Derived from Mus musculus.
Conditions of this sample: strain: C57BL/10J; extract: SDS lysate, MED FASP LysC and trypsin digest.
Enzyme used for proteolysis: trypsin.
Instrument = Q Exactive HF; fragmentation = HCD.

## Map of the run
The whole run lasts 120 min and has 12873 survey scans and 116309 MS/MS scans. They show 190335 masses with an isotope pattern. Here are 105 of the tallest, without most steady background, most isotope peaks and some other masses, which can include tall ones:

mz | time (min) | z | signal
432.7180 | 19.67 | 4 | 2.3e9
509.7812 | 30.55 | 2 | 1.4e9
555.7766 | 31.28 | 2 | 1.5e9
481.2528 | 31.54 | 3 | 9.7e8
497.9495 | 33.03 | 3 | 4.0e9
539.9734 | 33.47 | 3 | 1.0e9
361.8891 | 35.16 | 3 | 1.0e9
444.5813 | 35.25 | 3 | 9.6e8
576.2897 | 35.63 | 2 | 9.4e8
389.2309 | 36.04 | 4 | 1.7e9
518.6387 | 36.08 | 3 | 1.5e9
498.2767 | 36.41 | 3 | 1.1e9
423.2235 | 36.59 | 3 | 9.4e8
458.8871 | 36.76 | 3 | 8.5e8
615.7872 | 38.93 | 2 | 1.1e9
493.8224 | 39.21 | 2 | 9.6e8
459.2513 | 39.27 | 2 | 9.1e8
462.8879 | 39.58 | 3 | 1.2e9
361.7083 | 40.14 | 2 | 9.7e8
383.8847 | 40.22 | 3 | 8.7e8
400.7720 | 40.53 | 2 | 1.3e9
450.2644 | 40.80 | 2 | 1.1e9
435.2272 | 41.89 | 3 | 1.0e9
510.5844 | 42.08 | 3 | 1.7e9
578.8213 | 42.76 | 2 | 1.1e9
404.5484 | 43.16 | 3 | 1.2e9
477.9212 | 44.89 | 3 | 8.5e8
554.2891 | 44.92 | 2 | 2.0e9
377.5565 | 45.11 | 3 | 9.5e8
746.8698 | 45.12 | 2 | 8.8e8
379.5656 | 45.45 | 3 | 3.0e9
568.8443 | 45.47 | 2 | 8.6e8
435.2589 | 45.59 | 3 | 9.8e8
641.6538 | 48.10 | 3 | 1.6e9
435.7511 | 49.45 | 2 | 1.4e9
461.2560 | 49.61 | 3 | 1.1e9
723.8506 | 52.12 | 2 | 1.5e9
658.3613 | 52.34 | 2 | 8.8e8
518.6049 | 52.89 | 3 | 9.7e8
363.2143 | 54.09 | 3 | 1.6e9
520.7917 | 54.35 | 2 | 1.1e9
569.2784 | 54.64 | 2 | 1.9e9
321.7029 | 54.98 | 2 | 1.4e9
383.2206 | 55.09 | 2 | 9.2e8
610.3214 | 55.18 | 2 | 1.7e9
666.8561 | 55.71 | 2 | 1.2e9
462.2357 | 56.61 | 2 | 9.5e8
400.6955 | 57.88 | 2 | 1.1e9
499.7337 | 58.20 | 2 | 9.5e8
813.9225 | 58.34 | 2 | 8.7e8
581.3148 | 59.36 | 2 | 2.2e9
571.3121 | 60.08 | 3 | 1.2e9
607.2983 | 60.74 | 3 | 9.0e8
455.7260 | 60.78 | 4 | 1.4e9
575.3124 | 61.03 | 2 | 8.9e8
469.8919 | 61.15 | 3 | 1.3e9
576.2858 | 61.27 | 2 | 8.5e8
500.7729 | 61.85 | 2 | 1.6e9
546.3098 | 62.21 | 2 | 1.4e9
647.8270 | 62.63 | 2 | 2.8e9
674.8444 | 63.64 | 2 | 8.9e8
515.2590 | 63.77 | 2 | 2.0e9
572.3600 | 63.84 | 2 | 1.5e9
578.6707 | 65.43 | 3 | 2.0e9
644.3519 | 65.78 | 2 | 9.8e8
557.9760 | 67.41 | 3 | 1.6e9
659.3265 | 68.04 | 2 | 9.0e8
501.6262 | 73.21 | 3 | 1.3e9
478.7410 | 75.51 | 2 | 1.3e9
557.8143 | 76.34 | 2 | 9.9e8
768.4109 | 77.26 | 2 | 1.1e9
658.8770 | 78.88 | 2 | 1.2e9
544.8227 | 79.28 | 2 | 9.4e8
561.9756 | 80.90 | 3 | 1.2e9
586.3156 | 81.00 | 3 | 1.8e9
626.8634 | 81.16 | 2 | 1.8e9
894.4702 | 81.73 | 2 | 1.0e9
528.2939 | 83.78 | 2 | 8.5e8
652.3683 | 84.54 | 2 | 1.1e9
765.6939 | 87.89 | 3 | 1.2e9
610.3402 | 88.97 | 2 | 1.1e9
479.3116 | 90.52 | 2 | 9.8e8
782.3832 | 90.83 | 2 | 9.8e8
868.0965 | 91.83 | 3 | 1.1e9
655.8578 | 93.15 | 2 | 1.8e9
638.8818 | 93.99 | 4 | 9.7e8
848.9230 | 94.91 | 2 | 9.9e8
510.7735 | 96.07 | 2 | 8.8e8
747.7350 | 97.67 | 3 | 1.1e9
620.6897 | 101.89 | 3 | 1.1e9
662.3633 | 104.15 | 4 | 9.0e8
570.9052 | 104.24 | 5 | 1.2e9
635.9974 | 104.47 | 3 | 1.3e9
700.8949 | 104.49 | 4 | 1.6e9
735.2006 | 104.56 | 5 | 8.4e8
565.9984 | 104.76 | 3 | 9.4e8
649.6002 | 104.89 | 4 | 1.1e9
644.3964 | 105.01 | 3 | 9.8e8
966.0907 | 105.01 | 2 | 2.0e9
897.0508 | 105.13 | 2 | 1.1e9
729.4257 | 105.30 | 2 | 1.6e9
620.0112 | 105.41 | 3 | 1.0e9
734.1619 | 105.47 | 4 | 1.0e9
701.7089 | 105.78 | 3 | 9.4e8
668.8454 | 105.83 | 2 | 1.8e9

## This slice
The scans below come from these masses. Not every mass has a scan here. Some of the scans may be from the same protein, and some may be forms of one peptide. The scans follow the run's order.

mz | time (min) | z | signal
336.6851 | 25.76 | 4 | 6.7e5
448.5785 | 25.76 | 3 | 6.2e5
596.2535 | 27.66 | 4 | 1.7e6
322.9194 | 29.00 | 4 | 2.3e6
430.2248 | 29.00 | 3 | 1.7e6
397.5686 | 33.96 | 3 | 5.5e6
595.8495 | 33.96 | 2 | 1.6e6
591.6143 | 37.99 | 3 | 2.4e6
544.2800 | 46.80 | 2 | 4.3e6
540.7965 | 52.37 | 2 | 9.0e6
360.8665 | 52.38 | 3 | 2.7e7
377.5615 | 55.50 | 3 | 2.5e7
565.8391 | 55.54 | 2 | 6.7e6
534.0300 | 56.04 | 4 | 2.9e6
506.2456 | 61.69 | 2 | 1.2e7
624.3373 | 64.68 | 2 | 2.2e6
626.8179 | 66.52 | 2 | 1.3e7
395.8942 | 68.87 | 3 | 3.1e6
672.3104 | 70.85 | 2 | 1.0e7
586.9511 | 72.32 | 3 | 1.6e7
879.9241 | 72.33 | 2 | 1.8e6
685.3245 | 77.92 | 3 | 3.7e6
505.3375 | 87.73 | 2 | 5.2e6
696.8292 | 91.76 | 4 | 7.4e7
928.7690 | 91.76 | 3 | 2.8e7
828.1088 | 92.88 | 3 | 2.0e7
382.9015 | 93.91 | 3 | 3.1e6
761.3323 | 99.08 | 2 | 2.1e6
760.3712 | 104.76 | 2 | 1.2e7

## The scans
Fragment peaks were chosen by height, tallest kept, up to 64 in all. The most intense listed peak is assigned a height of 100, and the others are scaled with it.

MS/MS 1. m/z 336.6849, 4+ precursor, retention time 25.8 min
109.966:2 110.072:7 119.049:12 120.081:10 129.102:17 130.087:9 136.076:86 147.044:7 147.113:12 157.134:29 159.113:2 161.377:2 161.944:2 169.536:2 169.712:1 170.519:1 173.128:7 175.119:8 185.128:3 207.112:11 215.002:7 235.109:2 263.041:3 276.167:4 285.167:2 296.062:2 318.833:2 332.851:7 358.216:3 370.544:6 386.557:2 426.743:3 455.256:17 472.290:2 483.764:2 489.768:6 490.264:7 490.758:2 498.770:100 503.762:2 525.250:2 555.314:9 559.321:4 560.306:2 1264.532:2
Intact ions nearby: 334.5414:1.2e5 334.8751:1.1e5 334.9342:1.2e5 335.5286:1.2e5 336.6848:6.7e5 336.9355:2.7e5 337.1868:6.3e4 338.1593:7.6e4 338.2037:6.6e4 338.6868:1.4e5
Fragment assignments:
mz,ion
110.072,immonium H
136.076,immonium Y
157.134,int. AL-CO
175.119,y1
185.128,int. AL
207.112,a2
235.109,b2
276.167,y2
332.851,y9+++
358.216,y6++
370.544,y10+++
426.743,y7++
455.256,y8++
472.290,y4
489.768,y9-H2O++
490.264,y9-NH3++
498.770,y9++
555.314,y10++
559.321,y5
Proposed peptide: YALSGHRSPVTR 99%

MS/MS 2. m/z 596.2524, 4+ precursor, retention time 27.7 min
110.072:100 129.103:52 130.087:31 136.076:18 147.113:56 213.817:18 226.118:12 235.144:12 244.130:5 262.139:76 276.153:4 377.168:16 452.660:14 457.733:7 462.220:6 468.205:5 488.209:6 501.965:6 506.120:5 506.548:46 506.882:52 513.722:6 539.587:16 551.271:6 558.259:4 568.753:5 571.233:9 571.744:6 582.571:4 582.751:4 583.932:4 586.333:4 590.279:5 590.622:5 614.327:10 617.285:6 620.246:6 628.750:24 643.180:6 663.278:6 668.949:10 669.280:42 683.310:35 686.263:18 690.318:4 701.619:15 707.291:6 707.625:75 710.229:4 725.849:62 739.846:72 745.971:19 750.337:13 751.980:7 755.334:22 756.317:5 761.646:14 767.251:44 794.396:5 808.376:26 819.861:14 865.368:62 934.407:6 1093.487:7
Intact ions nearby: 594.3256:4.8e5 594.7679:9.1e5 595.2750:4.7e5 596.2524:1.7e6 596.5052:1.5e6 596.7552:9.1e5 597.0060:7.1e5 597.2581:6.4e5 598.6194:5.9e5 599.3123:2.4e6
Fragment assignments:
mz,ion
110.072,immonium H
129.103,y1-H2O
130.087,y1-NH3
136.076,immonium Y
147.113,y1
235.144,a2
244.130,y2-H2O
262.139,y2
377.168,y3
452.660,y8++
468.205,y13+++
488.209,int. DTRD
501.965,y18++++
506.548,y14+++
506.882,y14+++ isotope
558.259,b15+++
568.753,b9++
668.949,y18+++
669.280,b18+++
683.310,b12++
707.291,y19+++
707.625,b19+++
710.229,y6
739.846,b13++
745.971,b20+++
750.337,b6
761.646,y20+++
767.251,y7
808.376,b14++
865.368,b7
Proposed peptide: VYDTRDDDRTAGIHGDCDDDK 99%

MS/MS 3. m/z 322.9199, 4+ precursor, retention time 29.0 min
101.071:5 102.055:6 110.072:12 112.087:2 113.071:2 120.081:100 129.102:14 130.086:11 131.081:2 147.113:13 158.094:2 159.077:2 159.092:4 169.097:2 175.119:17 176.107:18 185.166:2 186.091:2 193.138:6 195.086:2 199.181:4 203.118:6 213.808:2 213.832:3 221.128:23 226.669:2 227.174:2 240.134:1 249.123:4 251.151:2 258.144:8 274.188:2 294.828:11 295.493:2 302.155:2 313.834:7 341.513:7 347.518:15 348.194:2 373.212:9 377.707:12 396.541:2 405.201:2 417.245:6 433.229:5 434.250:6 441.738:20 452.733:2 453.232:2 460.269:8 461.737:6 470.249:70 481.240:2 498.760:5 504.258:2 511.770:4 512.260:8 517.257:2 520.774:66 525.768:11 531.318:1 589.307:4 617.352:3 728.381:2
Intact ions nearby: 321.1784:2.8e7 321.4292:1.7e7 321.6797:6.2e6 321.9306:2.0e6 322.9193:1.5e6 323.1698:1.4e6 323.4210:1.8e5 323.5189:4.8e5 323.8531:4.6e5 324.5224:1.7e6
Fragment assignments:
mz,ion
102.055,immonium E
110.072,immonium H
112.087,immonium R-NH3
120.081,immonium F
131.081,int. TG-CO
158.094,y1-NH3
159.077,int. TG
159.092,immonium W
175.119,y1
195.086,int. GH
221.128,a2
249.123,b2
274.188,y2
294.828,y6+++
313.834,y7+++
347.518,y8+++
373.212,y5++
396.541,y9+++
433.229,y6-NH3++
441.738,y6++
460.269,y3
461.737,y7-NH3++
470.249,y7++
511.770,y8-H2O++
512.260,y8-NH3++
520.774,y8++
589.307,y4
728.381,y5-NH3
Proposed peptide: TFTGHREWVR 99%

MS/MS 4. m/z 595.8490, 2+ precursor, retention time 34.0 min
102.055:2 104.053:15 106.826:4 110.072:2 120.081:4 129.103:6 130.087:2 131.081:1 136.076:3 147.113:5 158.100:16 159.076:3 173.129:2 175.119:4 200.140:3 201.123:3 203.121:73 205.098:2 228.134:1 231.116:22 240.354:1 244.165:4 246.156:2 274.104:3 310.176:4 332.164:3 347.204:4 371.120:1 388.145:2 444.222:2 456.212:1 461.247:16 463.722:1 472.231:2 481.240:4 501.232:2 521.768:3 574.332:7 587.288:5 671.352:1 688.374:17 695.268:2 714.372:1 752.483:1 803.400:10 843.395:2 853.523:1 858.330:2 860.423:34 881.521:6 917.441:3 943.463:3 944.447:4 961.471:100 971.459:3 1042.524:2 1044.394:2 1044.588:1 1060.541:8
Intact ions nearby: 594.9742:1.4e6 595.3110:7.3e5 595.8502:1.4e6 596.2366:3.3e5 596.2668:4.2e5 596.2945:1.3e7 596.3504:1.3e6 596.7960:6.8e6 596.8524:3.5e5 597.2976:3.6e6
Fragment assignments:
mz,ion
102.055,immonium E
129.103,y1-H2O
130.087,y1-NH3
136.076,immonium Y
147.113,y1
310.176,y2
752.483,b6
853.523,a7
881.521,b7
1044.588,b8
Proposed peptide: LIRQQIEYK 90%
Likely also present: MVTGDNINTAR [z=2] - y1 175.119, b2 231.116, y2 246.156, b3 332.164, y3 347.204, y4 461.247, y5 574.332, y6 688.374, y7 803.400, y8 860.423, y9 961.471, y10 1060.541

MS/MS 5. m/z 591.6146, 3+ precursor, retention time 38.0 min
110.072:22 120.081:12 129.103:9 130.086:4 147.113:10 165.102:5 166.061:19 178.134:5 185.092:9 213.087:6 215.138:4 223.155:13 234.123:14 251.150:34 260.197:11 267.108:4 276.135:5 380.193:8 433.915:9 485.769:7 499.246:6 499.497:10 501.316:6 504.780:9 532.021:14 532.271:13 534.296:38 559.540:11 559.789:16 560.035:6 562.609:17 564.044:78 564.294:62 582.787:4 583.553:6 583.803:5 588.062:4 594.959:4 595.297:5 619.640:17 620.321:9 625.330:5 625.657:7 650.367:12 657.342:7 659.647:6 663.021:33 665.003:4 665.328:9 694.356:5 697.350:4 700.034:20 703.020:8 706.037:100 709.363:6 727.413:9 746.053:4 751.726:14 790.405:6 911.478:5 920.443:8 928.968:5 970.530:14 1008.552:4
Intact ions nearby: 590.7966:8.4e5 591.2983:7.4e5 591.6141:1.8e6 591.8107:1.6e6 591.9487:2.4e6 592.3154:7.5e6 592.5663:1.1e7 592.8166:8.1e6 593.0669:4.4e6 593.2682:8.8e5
Fragment assignments:
mz,ion
120.081,immonium F
129.103,y1-H2O
130.086,y1-NH3
147.113,y1
276.135,b2
501.316,y4
504.780,y9++
727.413,y6
1008.552,y9
Proposed peptide: FQEQECPPSPEPTRK 90%

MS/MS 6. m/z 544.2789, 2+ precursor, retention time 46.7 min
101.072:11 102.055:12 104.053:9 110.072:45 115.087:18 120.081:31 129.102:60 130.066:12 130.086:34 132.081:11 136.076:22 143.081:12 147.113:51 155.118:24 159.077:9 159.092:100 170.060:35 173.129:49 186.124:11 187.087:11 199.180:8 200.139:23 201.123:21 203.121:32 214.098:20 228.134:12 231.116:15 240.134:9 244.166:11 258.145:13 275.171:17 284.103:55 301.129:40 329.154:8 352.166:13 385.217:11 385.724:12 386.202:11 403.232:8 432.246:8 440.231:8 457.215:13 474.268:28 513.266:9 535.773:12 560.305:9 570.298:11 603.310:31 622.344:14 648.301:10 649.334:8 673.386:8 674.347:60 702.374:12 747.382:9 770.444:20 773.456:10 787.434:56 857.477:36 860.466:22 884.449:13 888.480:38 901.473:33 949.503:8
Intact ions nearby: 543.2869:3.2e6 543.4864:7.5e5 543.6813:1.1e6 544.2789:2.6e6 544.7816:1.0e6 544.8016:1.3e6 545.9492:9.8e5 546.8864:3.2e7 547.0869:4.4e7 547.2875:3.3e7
Fragment assignments:
mz,ion
101.072,immonium Q
102.055,immonium E
129.102,y1-H2O
130.086,y1-NH3
147.113,y1
159.092,immonium W
200.139,int. NL-CO
228.134,int. NL
258.145,y2-NH3
275.171,y2
284.103,b2-NH3
301.129,b2
385.217,y7-H2O++
386.202,y3-NH3
403.232,y3
474.268,y4
535.773,p-NH3++
603.310,y5
674.347,y6
787.434,y7
884.449,y8-NH3
901.473,y8
Proposed peptide: WNLAEAQQK 99%

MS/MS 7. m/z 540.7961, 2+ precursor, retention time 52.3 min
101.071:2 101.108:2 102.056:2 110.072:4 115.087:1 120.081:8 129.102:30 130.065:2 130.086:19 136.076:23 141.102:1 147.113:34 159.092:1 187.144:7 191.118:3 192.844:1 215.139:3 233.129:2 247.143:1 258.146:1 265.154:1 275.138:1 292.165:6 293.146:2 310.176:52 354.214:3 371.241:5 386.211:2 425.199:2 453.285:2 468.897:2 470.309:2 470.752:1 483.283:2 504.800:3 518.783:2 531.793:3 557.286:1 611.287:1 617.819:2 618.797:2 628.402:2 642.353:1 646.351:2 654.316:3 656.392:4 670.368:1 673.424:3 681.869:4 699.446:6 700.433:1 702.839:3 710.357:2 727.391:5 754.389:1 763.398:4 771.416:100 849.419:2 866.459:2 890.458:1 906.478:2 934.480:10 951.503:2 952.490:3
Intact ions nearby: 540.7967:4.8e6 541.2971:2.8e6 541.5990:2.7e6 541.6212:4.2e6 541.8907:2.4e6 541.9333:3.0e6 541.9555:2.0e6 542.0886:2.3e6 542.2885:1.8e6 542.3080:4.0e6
Fragment assignments:
mz,ion
101.108,immonium K
129.102,y1-H2O
130.086,y1-NH3
136.076,immonium Y
147.113,y1
159.092,immonium W
187.144,a2
215.139,b2
292.165,y2-H2O
310.176,y2
354.214,b3-NH3
371.241,b3
386.211,b6++
425.199,y3
453.285,b4-NH3
470.309,b4
531.793,p-H2O++
557.286,int. RVWD
611.287,y4
656.392,b5
710.357,y5
754.389,b6-NH3
771.416,b6
849.419,y6-NH3
866.459,y6
934.480,b7
Proposed peptide: TLRVWDYK 99%

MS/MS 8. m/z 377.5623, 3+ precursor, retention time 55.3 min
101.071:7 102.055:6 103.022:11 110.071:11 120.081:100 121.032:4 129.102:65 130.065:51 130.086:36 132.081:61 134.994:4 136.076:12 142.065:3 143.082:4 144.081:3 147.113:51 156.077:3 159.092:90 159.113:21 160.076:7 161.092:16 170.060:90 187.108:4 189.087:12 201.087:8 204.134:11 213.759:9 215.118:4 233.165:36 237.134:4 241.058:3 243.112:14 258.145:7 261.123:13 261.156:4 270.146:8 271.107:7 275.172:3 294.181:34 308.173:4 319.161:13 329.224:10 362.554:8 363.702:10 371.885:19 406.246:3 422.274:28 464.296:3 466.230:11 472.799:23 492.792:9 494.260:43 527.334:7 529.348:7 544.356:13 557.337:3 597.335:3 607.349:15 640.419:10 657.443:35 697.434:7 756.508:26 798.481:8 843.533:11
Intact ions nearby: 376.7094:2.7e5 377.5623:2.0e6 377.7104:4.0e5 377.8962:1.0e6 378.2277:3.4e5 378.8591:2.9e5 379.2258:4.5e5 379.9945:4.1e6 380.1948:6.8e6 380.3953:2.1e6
Fragment assignments:
mz,ion
101.071,immonium Q
129.102,y1-H2O
130.086,y1-NH3
147.113,y1
159.092,immonium W
258.145,y2-NH3
275.172,y2
329.224,y5++
363.702,b6-NH3++
371.885,p-NH3+++
422.274,y7++
472.799,y8++
527.334,y4-NH3
544.356,y4
640.419,y5-NH3
657.443,y5
756.508,y6
Proposed peptide: WTSVIRLQK 99%

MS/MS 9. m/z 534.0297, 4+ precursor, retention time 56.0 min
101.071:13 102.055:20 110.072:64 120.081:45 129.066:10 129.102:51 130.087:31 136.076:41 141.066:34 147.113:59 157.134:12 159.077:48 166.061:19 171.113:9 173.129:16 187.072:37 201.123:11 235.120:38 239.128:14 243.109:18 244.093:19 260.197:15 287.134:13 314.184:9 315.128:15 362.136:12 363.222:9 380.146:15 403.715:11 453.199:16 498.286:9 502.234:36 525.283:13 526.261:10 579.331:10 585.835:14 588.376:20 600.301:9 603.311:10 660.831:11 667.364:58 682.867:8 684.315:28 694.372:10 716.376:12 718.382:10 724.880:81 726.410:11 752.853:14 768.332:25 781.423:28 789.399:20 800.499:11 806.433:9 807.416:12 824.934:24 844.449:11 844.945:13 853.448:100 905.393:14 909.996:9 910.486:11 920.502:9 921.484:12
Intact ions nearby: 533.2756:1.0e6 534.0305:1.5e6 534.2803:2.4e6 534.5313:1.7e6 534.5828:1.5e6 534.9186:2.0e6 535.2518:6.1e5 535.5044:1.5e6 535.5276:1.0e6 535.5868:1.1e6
Fragment assignments:
mz,ion
101.071,int. GA-CO
102.055,immonium E
129.066,int. GA
129.102,y1-H2O
130.087,y1-NH3
136.076,immonium Y
147.113,y1
159.077,a2
171.113,int. IG
187.072,b2
201.123,y2-NH3
244.093,b3
287.134,a4
315.128,b4
362.136,int. DYT-H2O
380.146,int. DYT
585.835,y10++
667.364,y11++
724.880,y12++
781.423,y13++
824.934,y14++
844.449,y15-H2O++
844.945,y15-NH3++
853.448,y15++
909.996,y16++
Proposed peptide: GEGAIGSLDYTPEERRALAK 99%

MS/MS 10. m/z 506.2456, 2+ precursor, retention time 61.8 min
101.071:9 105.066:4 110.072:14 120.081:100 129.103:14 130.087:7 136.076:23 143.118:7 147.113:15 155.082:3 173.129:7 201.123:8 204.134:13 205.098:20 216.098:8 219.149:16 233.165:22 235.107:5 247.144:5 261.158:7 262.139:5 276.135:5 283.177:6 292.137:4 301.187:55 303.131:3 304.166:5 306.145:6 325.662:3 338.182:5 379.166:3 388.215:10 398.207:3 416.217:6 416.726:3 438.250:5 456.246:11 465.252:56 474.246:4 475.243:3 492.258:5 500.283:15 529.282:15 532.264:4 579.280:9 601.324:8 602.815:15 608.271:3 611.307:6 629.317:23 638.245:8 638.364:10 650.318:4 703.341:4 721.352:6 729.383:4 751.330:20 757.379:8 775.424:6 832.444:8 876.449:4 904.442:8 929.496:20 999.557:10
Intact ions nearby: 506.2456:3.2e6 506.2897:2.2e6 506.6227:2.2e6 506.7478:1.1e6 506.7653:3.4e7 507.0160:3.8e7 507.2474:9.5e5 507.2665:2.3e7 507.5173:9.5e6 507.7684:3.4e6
Fragment assignments:
mz,ion
120.081,immonium F
129.103,y1-H2O
130.087,y1-NH3
147.113,y1
233.165,a2
261.158,b2
262.139,y2
638.245,y6
751.330,y7
Proposed peptide: FILSCADDK 99%

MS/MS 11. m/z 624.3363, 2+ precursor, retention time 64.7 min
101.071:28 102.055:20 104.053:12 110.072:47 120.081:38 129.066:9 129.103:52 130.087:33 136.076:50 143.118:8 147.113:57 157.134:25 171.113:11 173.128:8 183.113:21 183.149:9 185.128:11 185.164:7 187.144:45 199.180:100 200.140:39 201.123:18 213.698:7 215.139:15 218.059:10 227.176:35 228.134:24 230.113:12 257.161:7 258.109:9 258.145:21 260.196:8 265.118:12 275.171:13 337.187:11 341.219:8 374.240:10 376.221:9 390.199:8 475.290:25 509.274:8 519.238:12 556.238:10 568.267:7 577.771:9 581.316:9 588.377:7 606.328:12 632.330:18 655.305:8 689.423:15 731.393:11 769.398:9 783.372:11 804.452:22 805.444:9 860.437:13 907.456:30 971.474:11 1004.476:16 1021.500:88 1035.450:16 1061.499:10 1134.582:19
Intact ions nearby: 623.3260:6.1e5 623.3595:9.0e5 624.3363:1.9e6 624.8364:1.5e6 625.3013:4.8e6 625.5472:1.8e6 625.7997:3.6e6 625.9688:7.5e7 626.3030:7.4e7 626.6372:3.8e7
Fragment assignments:
mz,ion
101.071,immonium Q
129.103,y1-H2O
130.087,y1-NH3
147.113,y1
199.180,a2
227.176,b2
341.219,b3
374.240,y3
475.290,y4
588.377,y5
689.423,y6
804.452,y7
907.456,y8
1004.476,y9-NH3
1021.500,y9
1134.582,y10
Proposed peptide: ILNCDTITQVK 60%; else ILNCDTITVQK 40%

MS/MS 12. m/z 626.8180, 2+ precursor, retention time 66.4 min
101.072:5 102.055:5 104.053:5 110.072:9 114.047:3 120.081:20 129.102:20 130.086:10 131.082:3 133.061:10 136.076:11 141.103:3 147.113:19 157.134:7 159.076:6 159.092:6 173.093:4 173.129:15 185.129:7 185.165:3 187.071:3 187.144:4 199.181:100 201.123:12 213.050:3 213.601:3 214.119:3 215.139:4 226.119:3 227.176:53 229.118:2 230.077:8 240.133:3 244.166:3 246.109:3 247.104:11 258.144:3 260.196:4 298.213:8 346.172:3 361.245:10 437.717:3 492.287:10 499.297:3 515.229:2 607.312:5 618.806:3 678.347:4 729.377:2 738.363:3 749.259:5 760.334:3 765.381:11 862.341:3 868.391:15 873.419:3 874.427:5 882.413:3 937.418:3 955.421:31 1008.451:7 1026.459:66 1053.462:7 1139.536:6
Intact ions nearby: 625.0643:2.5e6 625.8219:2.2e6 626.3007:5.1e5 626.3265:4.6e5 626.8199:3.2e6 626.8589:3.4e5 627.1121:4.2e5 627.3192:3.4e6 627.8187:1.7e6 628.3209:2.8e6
Fragment assignments:
mz,ion
104.053,immonium M
129.102,y1-H2O
130.086,y1-NH3
131.082,int. AS-CO
147.113,y1
157.134,int. LA-CO
159.076,int. AS
185.129,int. LA
187.071,int. AD
187.144,int. TI-CO
199.181,a2
215.139,int. TI
227.176,b2
260.196,y2
298.213,b3
361.245,y3
492.287,y4
607.312,y5
678.347,y6
765.381,y7
868.391,y8
937.418,y9-H2O
955.421,y9
1008.451,y10-H2O
1026.459,y10
1139.536,y11
Proposed peptide: LLASCSADMTIK 99%

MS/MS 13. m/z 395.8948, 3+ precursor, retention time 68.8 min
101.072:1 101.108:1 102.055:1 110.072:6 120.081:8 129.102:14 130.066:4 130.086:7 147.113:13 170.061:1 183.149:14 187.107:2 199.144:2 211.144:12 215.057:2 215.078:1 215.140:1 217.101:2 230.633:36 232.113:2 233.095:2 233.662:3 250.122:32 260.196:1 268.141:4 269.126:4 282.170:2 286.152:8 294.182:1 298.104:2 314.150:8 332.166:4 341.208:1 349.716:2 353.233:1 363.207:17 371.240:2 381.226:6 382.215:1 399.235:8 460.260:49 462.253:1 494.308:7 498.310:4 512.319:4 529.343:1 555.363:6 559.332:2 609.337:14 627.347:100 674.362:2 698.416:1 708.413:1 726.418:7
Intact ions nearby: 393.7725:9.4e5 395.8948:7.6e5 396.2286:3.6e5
Fragment assignments:
mz,ion
101.108,immonium K
102.055,a1
129.102,y1-H2O
130.086,y1-NH3
147.113,y1
183.149,int. PL-CO
211.144,int. PL
217.101,int. LC
230.633,y4++
232.113,y2-H2O
233.095,y2-NH3
250.122,y2
268.141,b2-H2O
269.126,b2-NH3
286.152,b2
363.207,y3
371.240,a3
381.226,b3-H2O
399.235,b3
460.260,y4
494.308,b4-H2O
512.319,b4
559.332,y5
609.337,b5-H2O
627.347,b5
674.362,y6
698.416,a6
726.418,b6
Proposed peptide: ERILDVPLCK 99%

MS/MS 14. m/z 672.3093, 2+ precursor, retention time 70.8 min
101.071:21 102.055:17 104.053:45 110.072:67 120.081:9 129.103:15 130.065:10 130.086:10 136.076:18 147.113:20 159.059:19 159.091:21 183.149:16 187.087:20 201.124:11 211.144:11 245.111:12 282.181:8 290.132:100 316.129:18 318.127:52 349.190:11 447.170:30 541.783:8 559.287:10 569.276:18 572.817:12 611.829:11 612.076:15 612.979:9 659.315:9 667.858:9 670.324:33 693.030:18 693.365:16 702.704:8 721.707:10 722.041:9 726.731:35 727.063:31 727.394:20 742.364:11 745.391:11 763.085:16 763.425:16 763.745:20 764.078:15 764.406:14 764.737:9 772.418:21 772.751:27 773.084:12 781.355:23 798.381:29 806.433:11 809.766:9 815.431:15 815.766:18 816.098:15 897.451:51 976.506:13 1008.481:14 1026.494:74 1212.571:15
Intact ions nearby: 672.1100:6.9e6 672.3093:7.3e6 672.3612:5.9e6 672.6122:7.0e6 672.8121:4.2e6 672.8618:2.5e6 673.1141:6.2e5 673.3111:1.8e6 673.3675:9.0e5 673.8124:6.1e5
Fragment assignments:
mz,ion
101.071,immonium Q
102.055,immonium E
104.053,immonium M
129.103,y1-H2O
130.086,y1-NH3
136.076,immonium Y
147.113,y1
159.091,immonium W
290.132,a2
316.129,int. WE
318.127,b2
349.190,y3
447.170,b3
569.276,y5
670.324,y6
781.355,y7-NH3
798.381,y7
897.451,y8
1008.481,y9-H2O
1026.494,y9
1212.571,y10
Proposed peptide: MWEVQTGYCVK 99%

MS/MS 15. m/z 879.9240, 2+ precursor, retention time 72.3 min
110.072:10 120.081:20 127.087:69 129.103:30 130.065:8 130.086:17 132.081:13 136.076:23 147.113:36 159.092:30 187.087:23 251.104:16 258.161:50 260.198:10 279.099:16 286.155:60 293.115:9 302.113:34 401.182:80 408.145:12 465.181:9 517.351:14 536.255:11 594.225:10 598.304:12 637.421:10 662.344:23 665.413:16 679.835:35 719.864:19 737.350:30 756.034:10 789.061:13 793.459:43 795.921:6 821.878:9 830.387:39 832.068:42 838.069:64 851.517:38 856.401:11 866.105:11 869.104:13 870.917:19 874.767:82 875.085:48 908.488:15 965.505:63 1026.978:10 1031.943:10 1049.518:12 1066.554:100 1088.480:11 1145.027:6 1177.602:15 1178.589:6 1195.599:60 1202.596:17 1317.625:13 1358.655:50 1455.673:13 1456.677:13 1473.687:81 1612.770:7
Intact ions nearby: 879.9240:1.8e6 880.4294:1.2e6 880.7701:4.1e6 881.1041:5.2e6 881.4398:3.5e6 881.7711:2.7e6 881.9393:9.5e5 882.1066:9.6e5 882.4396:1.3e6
Fragment assignments:
mz,ion
120.081,immonium F
129.103,y1-H2O
130.086,y1-NH3
136.076,immonium Y
147.113,y1
159.092,immonium W
251.104,int. DY-CO
258.161,a2
260.198,y2
279.099,int. DY
286.155,b2
293.115,int. YE
302.113,int. WD
401.182,b3
465.181,int. WDY
517.351,y4
594.225,int. WDYE
598.304,y10++
679.835,y11++
737.350,y12++
793.459,y6
821.878,y13-NH3++
830.387,y13++
870.917,p-H2O++
908.488,y7
965.505,y8
1049.518,y9-NH3
1066.554,y9
1177.602,y10-H2O
1195.599,y10
1358.655,y11
1455.673,y12-H2O
1456.677,y12-NH3
1473.687,y12
Proposed peptide: VWDYETGDFERTLK 99%

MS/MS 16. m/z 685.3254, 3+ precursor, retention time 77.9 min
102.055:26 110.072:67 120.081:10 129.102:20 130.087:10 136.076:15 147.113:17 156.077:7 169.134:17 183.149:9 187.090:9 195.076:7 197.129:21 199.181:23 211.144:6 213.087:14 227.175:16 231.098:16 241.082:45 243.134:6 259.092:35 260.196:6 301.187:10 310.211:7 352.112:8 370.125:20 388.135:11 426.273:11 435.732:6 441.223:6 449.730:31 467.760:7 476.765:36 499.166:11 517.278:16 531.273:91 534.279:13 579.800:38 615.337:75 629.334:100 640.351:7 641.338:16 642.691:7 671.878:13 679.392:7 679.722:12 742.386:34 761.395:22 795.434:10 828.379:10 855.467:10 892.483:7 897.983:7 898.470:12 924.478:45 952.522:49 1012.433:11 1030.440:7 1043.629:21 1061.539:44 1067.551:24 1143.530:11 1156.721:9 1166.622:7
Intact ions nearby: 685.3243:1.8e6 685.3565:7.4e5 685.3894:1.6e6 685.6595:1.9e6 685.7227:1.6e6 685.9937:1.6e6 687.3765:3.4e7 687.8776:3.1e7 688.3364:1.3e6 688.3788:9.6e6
Fragment assignments:
mz,ion
102.055,a1
110.072,immonium H
156.077,y1
231.098,a2
241.082,b2-H2O
259.092,b2
370.125,b3-H2O
388.135,b3
441.223,y3
467.760,y8-H2O++
476.765,y8++
499.166,b4-H2O
534.279,y9++
640.351,y11++
641.338,y5
742.386,y6
855.467,y7
952.522,y8
1067.551,y9
1166.622,y10
Proposed peptide: EEEEEELVDPLTTVREH 99%

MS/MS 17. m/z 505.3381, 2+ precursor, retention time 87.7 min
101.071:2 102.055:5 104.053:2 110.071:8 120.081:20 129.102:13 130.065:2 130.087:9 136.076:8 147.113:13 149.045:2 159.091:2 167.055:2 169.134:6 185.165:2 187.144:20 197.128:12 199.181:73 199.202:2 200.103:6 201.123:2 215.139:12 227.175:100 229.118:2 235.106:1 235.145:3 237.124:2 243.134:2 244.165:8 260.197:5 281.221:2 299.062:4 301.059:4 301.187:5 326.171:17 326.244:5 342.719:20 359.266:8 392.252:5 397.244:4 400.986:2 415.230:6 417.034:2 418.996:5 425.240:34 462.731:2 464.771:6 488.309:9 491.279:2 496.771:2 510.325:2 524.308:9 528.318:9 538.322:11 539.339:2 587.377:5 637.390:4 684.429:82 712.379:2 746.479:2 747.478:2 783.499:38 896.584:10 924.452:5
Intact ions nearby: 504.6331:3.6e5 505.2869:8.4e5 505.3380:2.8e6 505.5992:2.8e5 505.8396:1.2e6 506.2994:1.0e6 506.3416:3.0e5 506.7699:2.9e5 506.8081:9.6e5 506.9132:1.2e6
Fragment assignments:
mz,ion
102.055,immonium E
129.102,y1-H2O
130.087,y1-NH3
147.113,y1
169.134,int. VP-CO
197.128,int. VP
199.181,a2
201.123,int. VE-CO
227.175,b2
229.118,int. VE
260.197,y2
326.171,int. PVE
326.244,b3
342.719,y6++
359.266,y3
392.252,y7++
425.240,int. VPVE
488.309,y4
538.322,int. PVEVI
587.377,y5
684.429,y6
783.499,y7
896.584,y8
Proposed peptide: ILVPVEVIK 99%

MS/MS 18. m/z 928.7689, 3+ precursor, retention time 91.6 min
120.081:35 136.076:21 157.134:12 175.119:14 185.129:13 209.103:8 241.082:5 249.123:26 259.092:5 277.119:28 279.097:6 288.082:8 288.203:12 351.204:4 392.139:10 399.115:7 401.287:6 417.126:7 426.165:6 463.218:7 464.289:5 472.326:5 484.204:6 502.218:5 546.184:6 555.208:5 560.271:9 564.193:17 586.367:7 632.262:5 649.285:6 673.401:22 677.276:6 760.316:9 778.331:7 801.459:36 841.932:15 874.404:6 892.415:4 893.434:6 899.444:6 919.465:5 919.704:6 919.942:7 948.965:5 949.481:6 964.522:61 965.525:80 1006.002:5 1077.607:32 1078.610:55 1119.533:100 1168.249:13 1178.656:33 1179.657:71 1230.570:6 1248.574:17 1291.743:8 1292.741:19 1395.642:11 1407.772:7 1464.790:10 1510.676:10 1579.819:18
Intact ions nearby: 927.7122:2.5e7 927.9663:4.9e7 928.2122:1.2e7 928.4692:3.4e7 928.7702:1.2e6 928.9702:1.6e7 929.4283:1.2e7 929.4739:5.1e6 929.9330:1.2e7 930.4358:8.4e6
Relative to scan 16, the neutral mass is about 730.33 Da heavier. Shared peaks include scan 16's b2. Shifted by that mass, divided by the ion's charge: scan 16's y8++ to 841.932 (y14++ here), y9++ to 899.444 (y15++ here).
Fragment assignments:
mz,ion
241.082,b2-H2O
259.092,b2
841.932,y14++
899.444,y15++
948.965,y16++
1395.642,b12-H2O
Proposed peptide: EEEEEELVDPLTTVREHCEQLEK 60%
Likely also present: ALYDFEPENEGELGFK [z=2] - b2 185.129, y3 351.204, b4 463.218, y4 464.289, y8 893.434, y10 1119.533, y11 1248.574, y13 1510.676

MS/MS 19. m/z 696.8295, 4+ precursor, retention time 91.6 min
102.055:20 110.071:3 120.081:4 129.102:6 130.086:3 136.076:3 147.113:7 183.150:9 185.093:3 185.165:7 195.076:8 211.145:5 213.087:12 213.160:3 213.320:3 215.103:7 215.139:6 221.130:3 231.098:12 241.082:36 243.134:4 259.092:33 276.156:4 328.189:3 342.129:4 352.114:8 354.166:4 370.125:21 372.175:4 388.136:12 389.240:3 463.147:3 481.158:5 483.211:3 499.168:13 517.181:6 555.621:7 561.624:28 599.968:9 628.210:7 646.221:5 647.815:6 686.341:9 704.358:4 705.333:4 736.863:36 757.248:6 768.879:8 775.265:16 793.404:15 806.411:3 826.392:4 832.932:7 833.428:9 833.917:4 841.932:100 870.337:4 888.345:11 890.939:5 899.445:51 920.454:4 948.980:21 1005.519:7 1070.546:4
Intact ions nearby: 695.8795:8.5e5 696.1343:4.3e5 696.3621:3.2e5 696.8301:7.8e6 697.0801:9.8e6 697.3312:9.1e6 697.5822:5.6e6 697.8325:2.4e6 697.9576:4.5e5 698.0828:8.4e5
Relative to scan 16, the neutral mass is about 730.33 Da heavier. Recurring here: that scan's b2 and b3. Shifted by that mass, divided by the ion's charge: scan 16's y8++ to 841.932 (y14++ here), y9++ to 899.445 (y15++ here), y11++ to 1005.519 (y17++ here).
Fragment assignments:
mz,ion
102.055,a1
110.071,immonium H
129.102,y1-H2O
130.086,y1-NH3
147.113,y1
183.150,int. PL-CO
185.093,int. DP-CO
185.165,int. LV-CO
211.145,int. PL
213.087,int. DP
213.160,int. LV
215.103,int. VD
215.139,int. LT
231.098,a2
241.082,b2-H2O
243.134,int. EL
259.092,b2
276.156,y2
328.189,int. LVD
354.166,int. EEL-H2O
370.125,b3-H2O
372.175,int. EEL
388.136,b3
389.240,y3
499.168,b4-H2O
517.181,b4
561.624,y14+++
599.968,y15+++
628.210,b5-H2O
646.221,b5
686.341,y11++
736.863,y12++
757.248,b6-H2O
775.265,b6
793.404,y13++
832.932,y14-H2O++
833.428,y14-H2O++ isotope
841.932,y14++
870.337,b7-H2O
888.345,b7
890.939,y15-NH3++
899.445,y15++
948.980,y16++
1005.519,y17++
Proposed peptide: EEEEEELVDPLTTVREHCEQLEK 99%

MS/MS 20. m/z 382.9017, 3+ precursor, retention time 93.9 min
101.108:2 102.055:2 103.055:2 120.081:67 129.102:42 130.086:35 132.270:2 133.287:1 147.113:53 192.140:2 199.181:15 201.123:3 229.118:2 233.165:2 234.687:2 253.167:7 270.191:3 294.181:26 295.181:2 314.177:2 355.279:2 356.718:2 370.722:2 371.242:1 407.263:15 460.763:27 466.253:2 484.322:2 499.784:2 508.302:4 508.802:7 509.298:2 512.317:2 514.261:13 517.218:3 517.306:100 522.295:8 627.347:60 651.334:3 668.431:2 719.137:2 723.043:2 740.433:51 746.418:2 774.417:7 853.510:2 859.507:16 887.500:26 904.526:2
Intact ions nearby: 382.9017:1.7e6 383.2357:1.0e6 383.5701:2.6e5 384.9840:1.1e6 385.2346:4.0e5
Fragment assignments:
mz,ion
101.108,immonium K
102.055,immonium E
120.081,immonium F
129.102,y1-H2O
130.086,y1-NH3
147.113,y1
192.140,b3++
199.181,a2
201.123,int. DL-CO
229.118,int. DL
270.191,int. LR
294.181,y2
355.279,a3
370.722,b6++
407.263,y3
460.763,y7++
508.302,y8-H2O++
508.802,y8-NH3++
512.317,int. LRLE
514.261,int. RLED
517.306,y8++
522.295,y4
651.334,y5
740.433,b6
746.418,y6-H2O
853.510,b7
Proposed peptide: LLRLEDLFK 99%

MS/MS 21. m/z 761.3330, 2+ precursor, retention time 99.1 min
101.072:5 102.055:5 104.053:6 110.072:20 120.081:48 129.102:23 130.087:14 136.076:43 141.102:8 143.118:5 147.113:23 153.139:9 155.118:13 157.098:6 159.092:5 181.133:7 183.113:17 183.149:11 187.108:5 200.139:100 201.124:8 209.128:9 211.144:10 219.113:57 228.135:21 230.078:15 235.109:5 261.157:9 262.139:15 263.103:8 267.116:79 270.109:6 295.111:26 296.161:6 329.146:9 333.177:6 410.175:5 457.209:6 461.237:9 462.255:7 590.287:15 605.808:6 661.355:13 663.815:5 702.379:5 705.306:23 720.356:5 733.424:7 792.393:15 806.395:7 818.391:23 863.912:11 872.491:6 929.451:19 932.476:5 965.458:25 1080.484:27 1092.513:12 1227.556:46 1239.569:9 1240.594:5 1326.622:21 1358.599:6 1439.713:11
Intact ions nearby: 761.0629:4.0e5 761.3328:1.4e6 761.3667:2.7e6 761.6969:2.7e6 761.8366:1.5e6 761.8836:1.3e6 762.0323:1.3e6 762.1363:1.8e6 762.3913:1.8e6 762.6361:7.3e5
Fragment assignments:
mz,ion
101.072,immonium Q
102.055,immonium E
104.053,immonium M
120.081,immonium F
129.102,y1-H2O
130.087,y1-NH3
136.076,immonium Y
147.113,y1
235.109,int. FD-CO
262.139,y2
263.103,int. FD
267.116,a2
295.111,b2
329.146,int. EQA
333.177,y3
410.175,int. FDF
461.237,y4
705.306,y6
818.391,y7
965.458,y8
1080.484,y9
1227.556,y10
1358.599,y11
Proposed peptide: YMFDFLDEQADK 99%
Likely also present: NINDVDTALSFYHMAGASLDK [z=3] - b2 228.135, y4 462.255, y7 661.355, y8 792.393, y9 929.451, y10 1092.513, y12 1326.622

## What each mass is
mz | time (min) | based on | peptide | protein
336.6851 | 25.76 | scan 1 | YALSGHRSPVTR | Pafah1b1
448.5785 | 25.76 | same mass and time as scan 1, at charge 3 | YALSGHRSPVTR | Pafah1b1
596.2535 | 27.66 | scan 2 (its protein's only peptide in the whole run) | VYDTRDDDRTAGIHGDCDDDK | Zfpl1 (rests on one peptide)
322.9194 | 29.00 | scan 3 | TFTGHREWVR | Pafah1b1
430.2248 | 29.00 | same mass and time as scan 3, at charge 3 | TFTGHREWVR | Pafah1b1
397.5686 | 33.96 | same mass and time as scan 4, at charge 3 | LIRQQIEYK | Plxna4 (or a close relative)
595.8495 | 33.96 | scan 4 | LIRQQIEYK | Plxna4 (or a close relative)
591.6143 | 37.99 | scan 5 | FQEQECPPSPEPTRK | Rras2
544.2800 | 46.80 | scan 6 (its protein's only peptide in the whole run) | WNLAEAQQK | Cdc37l1 (rests on one peptide)
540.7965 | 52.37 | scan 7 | TLRVWDYK | Pafah1b1
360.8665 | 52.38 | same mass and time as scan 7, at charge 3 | TLRVWDYK | Pafah1b1
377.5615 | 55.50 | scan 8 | WTSVIRLQK | Pafah1b1
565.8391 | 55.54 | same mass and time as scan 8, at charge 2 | WTSVIRLQK | Pafah1b1
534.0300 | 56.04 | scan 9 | GEGAIGSLDYTPEERRALAK | Ube2j1
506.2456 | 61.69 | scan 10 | FILSCADDK | Pafah1b1
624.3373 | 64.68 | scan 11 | ILNCDTITQVK (uncertain) | Plxna4, if the peptide is right
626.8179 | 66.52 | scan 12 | LLASCSADMTIK | Pafah1b1
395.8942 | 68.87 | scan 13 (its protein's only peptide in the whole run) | ERILDVPLCK | Folr1 (rests on one peptide)
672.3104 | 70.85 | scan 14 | MWEVQTGYCVK | Pafah1b1
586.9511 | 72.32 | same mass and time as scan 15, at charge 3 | VWDYETGDFERTLK | Pafah1b1
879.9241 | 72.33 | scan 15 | VWDYETGDFERTLK | Pafah1b1
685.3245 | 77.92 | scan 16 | EEEEEELVDPLTTVREH | Uqcrh
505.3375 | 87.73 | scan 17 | ILVPVEVIK | Plxna4
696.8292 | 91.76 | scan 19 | EEEEEELVDPLTTVREHCEQLEK | Uqcrh
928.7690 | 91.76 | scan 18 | EEEEEELVDPLTTVREHCEQLEK (uncertain) | Uqcrh, if the peptide is right
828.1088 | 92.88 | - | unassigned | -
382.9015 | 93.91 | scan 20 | LLRLEDLFK | Plxna4
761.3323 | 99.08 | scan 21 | YMFDFLDEQADK | Plxna4 (or a close relative)
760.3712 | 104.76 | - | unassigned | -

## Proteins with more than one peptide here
- Scans 1, 3, 7, 8, 10, 12, 14 and 15: 8 peptides of Platelet-activating factor acetylhydrolase IB subunit beta (Pafah1b1, P63005). These scans cover residues 55-63, 102-113, 134-147, 164-175, 218-238 and 352-368 of its 410 residues.
- Scans 4, 17, 20 and 21: 4 peptides of Plexin-A4 (Plxna4, Q80UG2). These scans cover residues 139-147, 709-717, 1489-1497 and 1714-1725 of its 1893 residues. 2 of the peptides could also come from a close relative. Scan 11 may belong here too.
- Scans 16 and 19: 2 peptides of Cytochrome b-c1 complex subunit 6, mitochondrial (Uqcrh, P99028). These scans cover residues 18-40 of its 89 residues. Scan 18 may belong here too.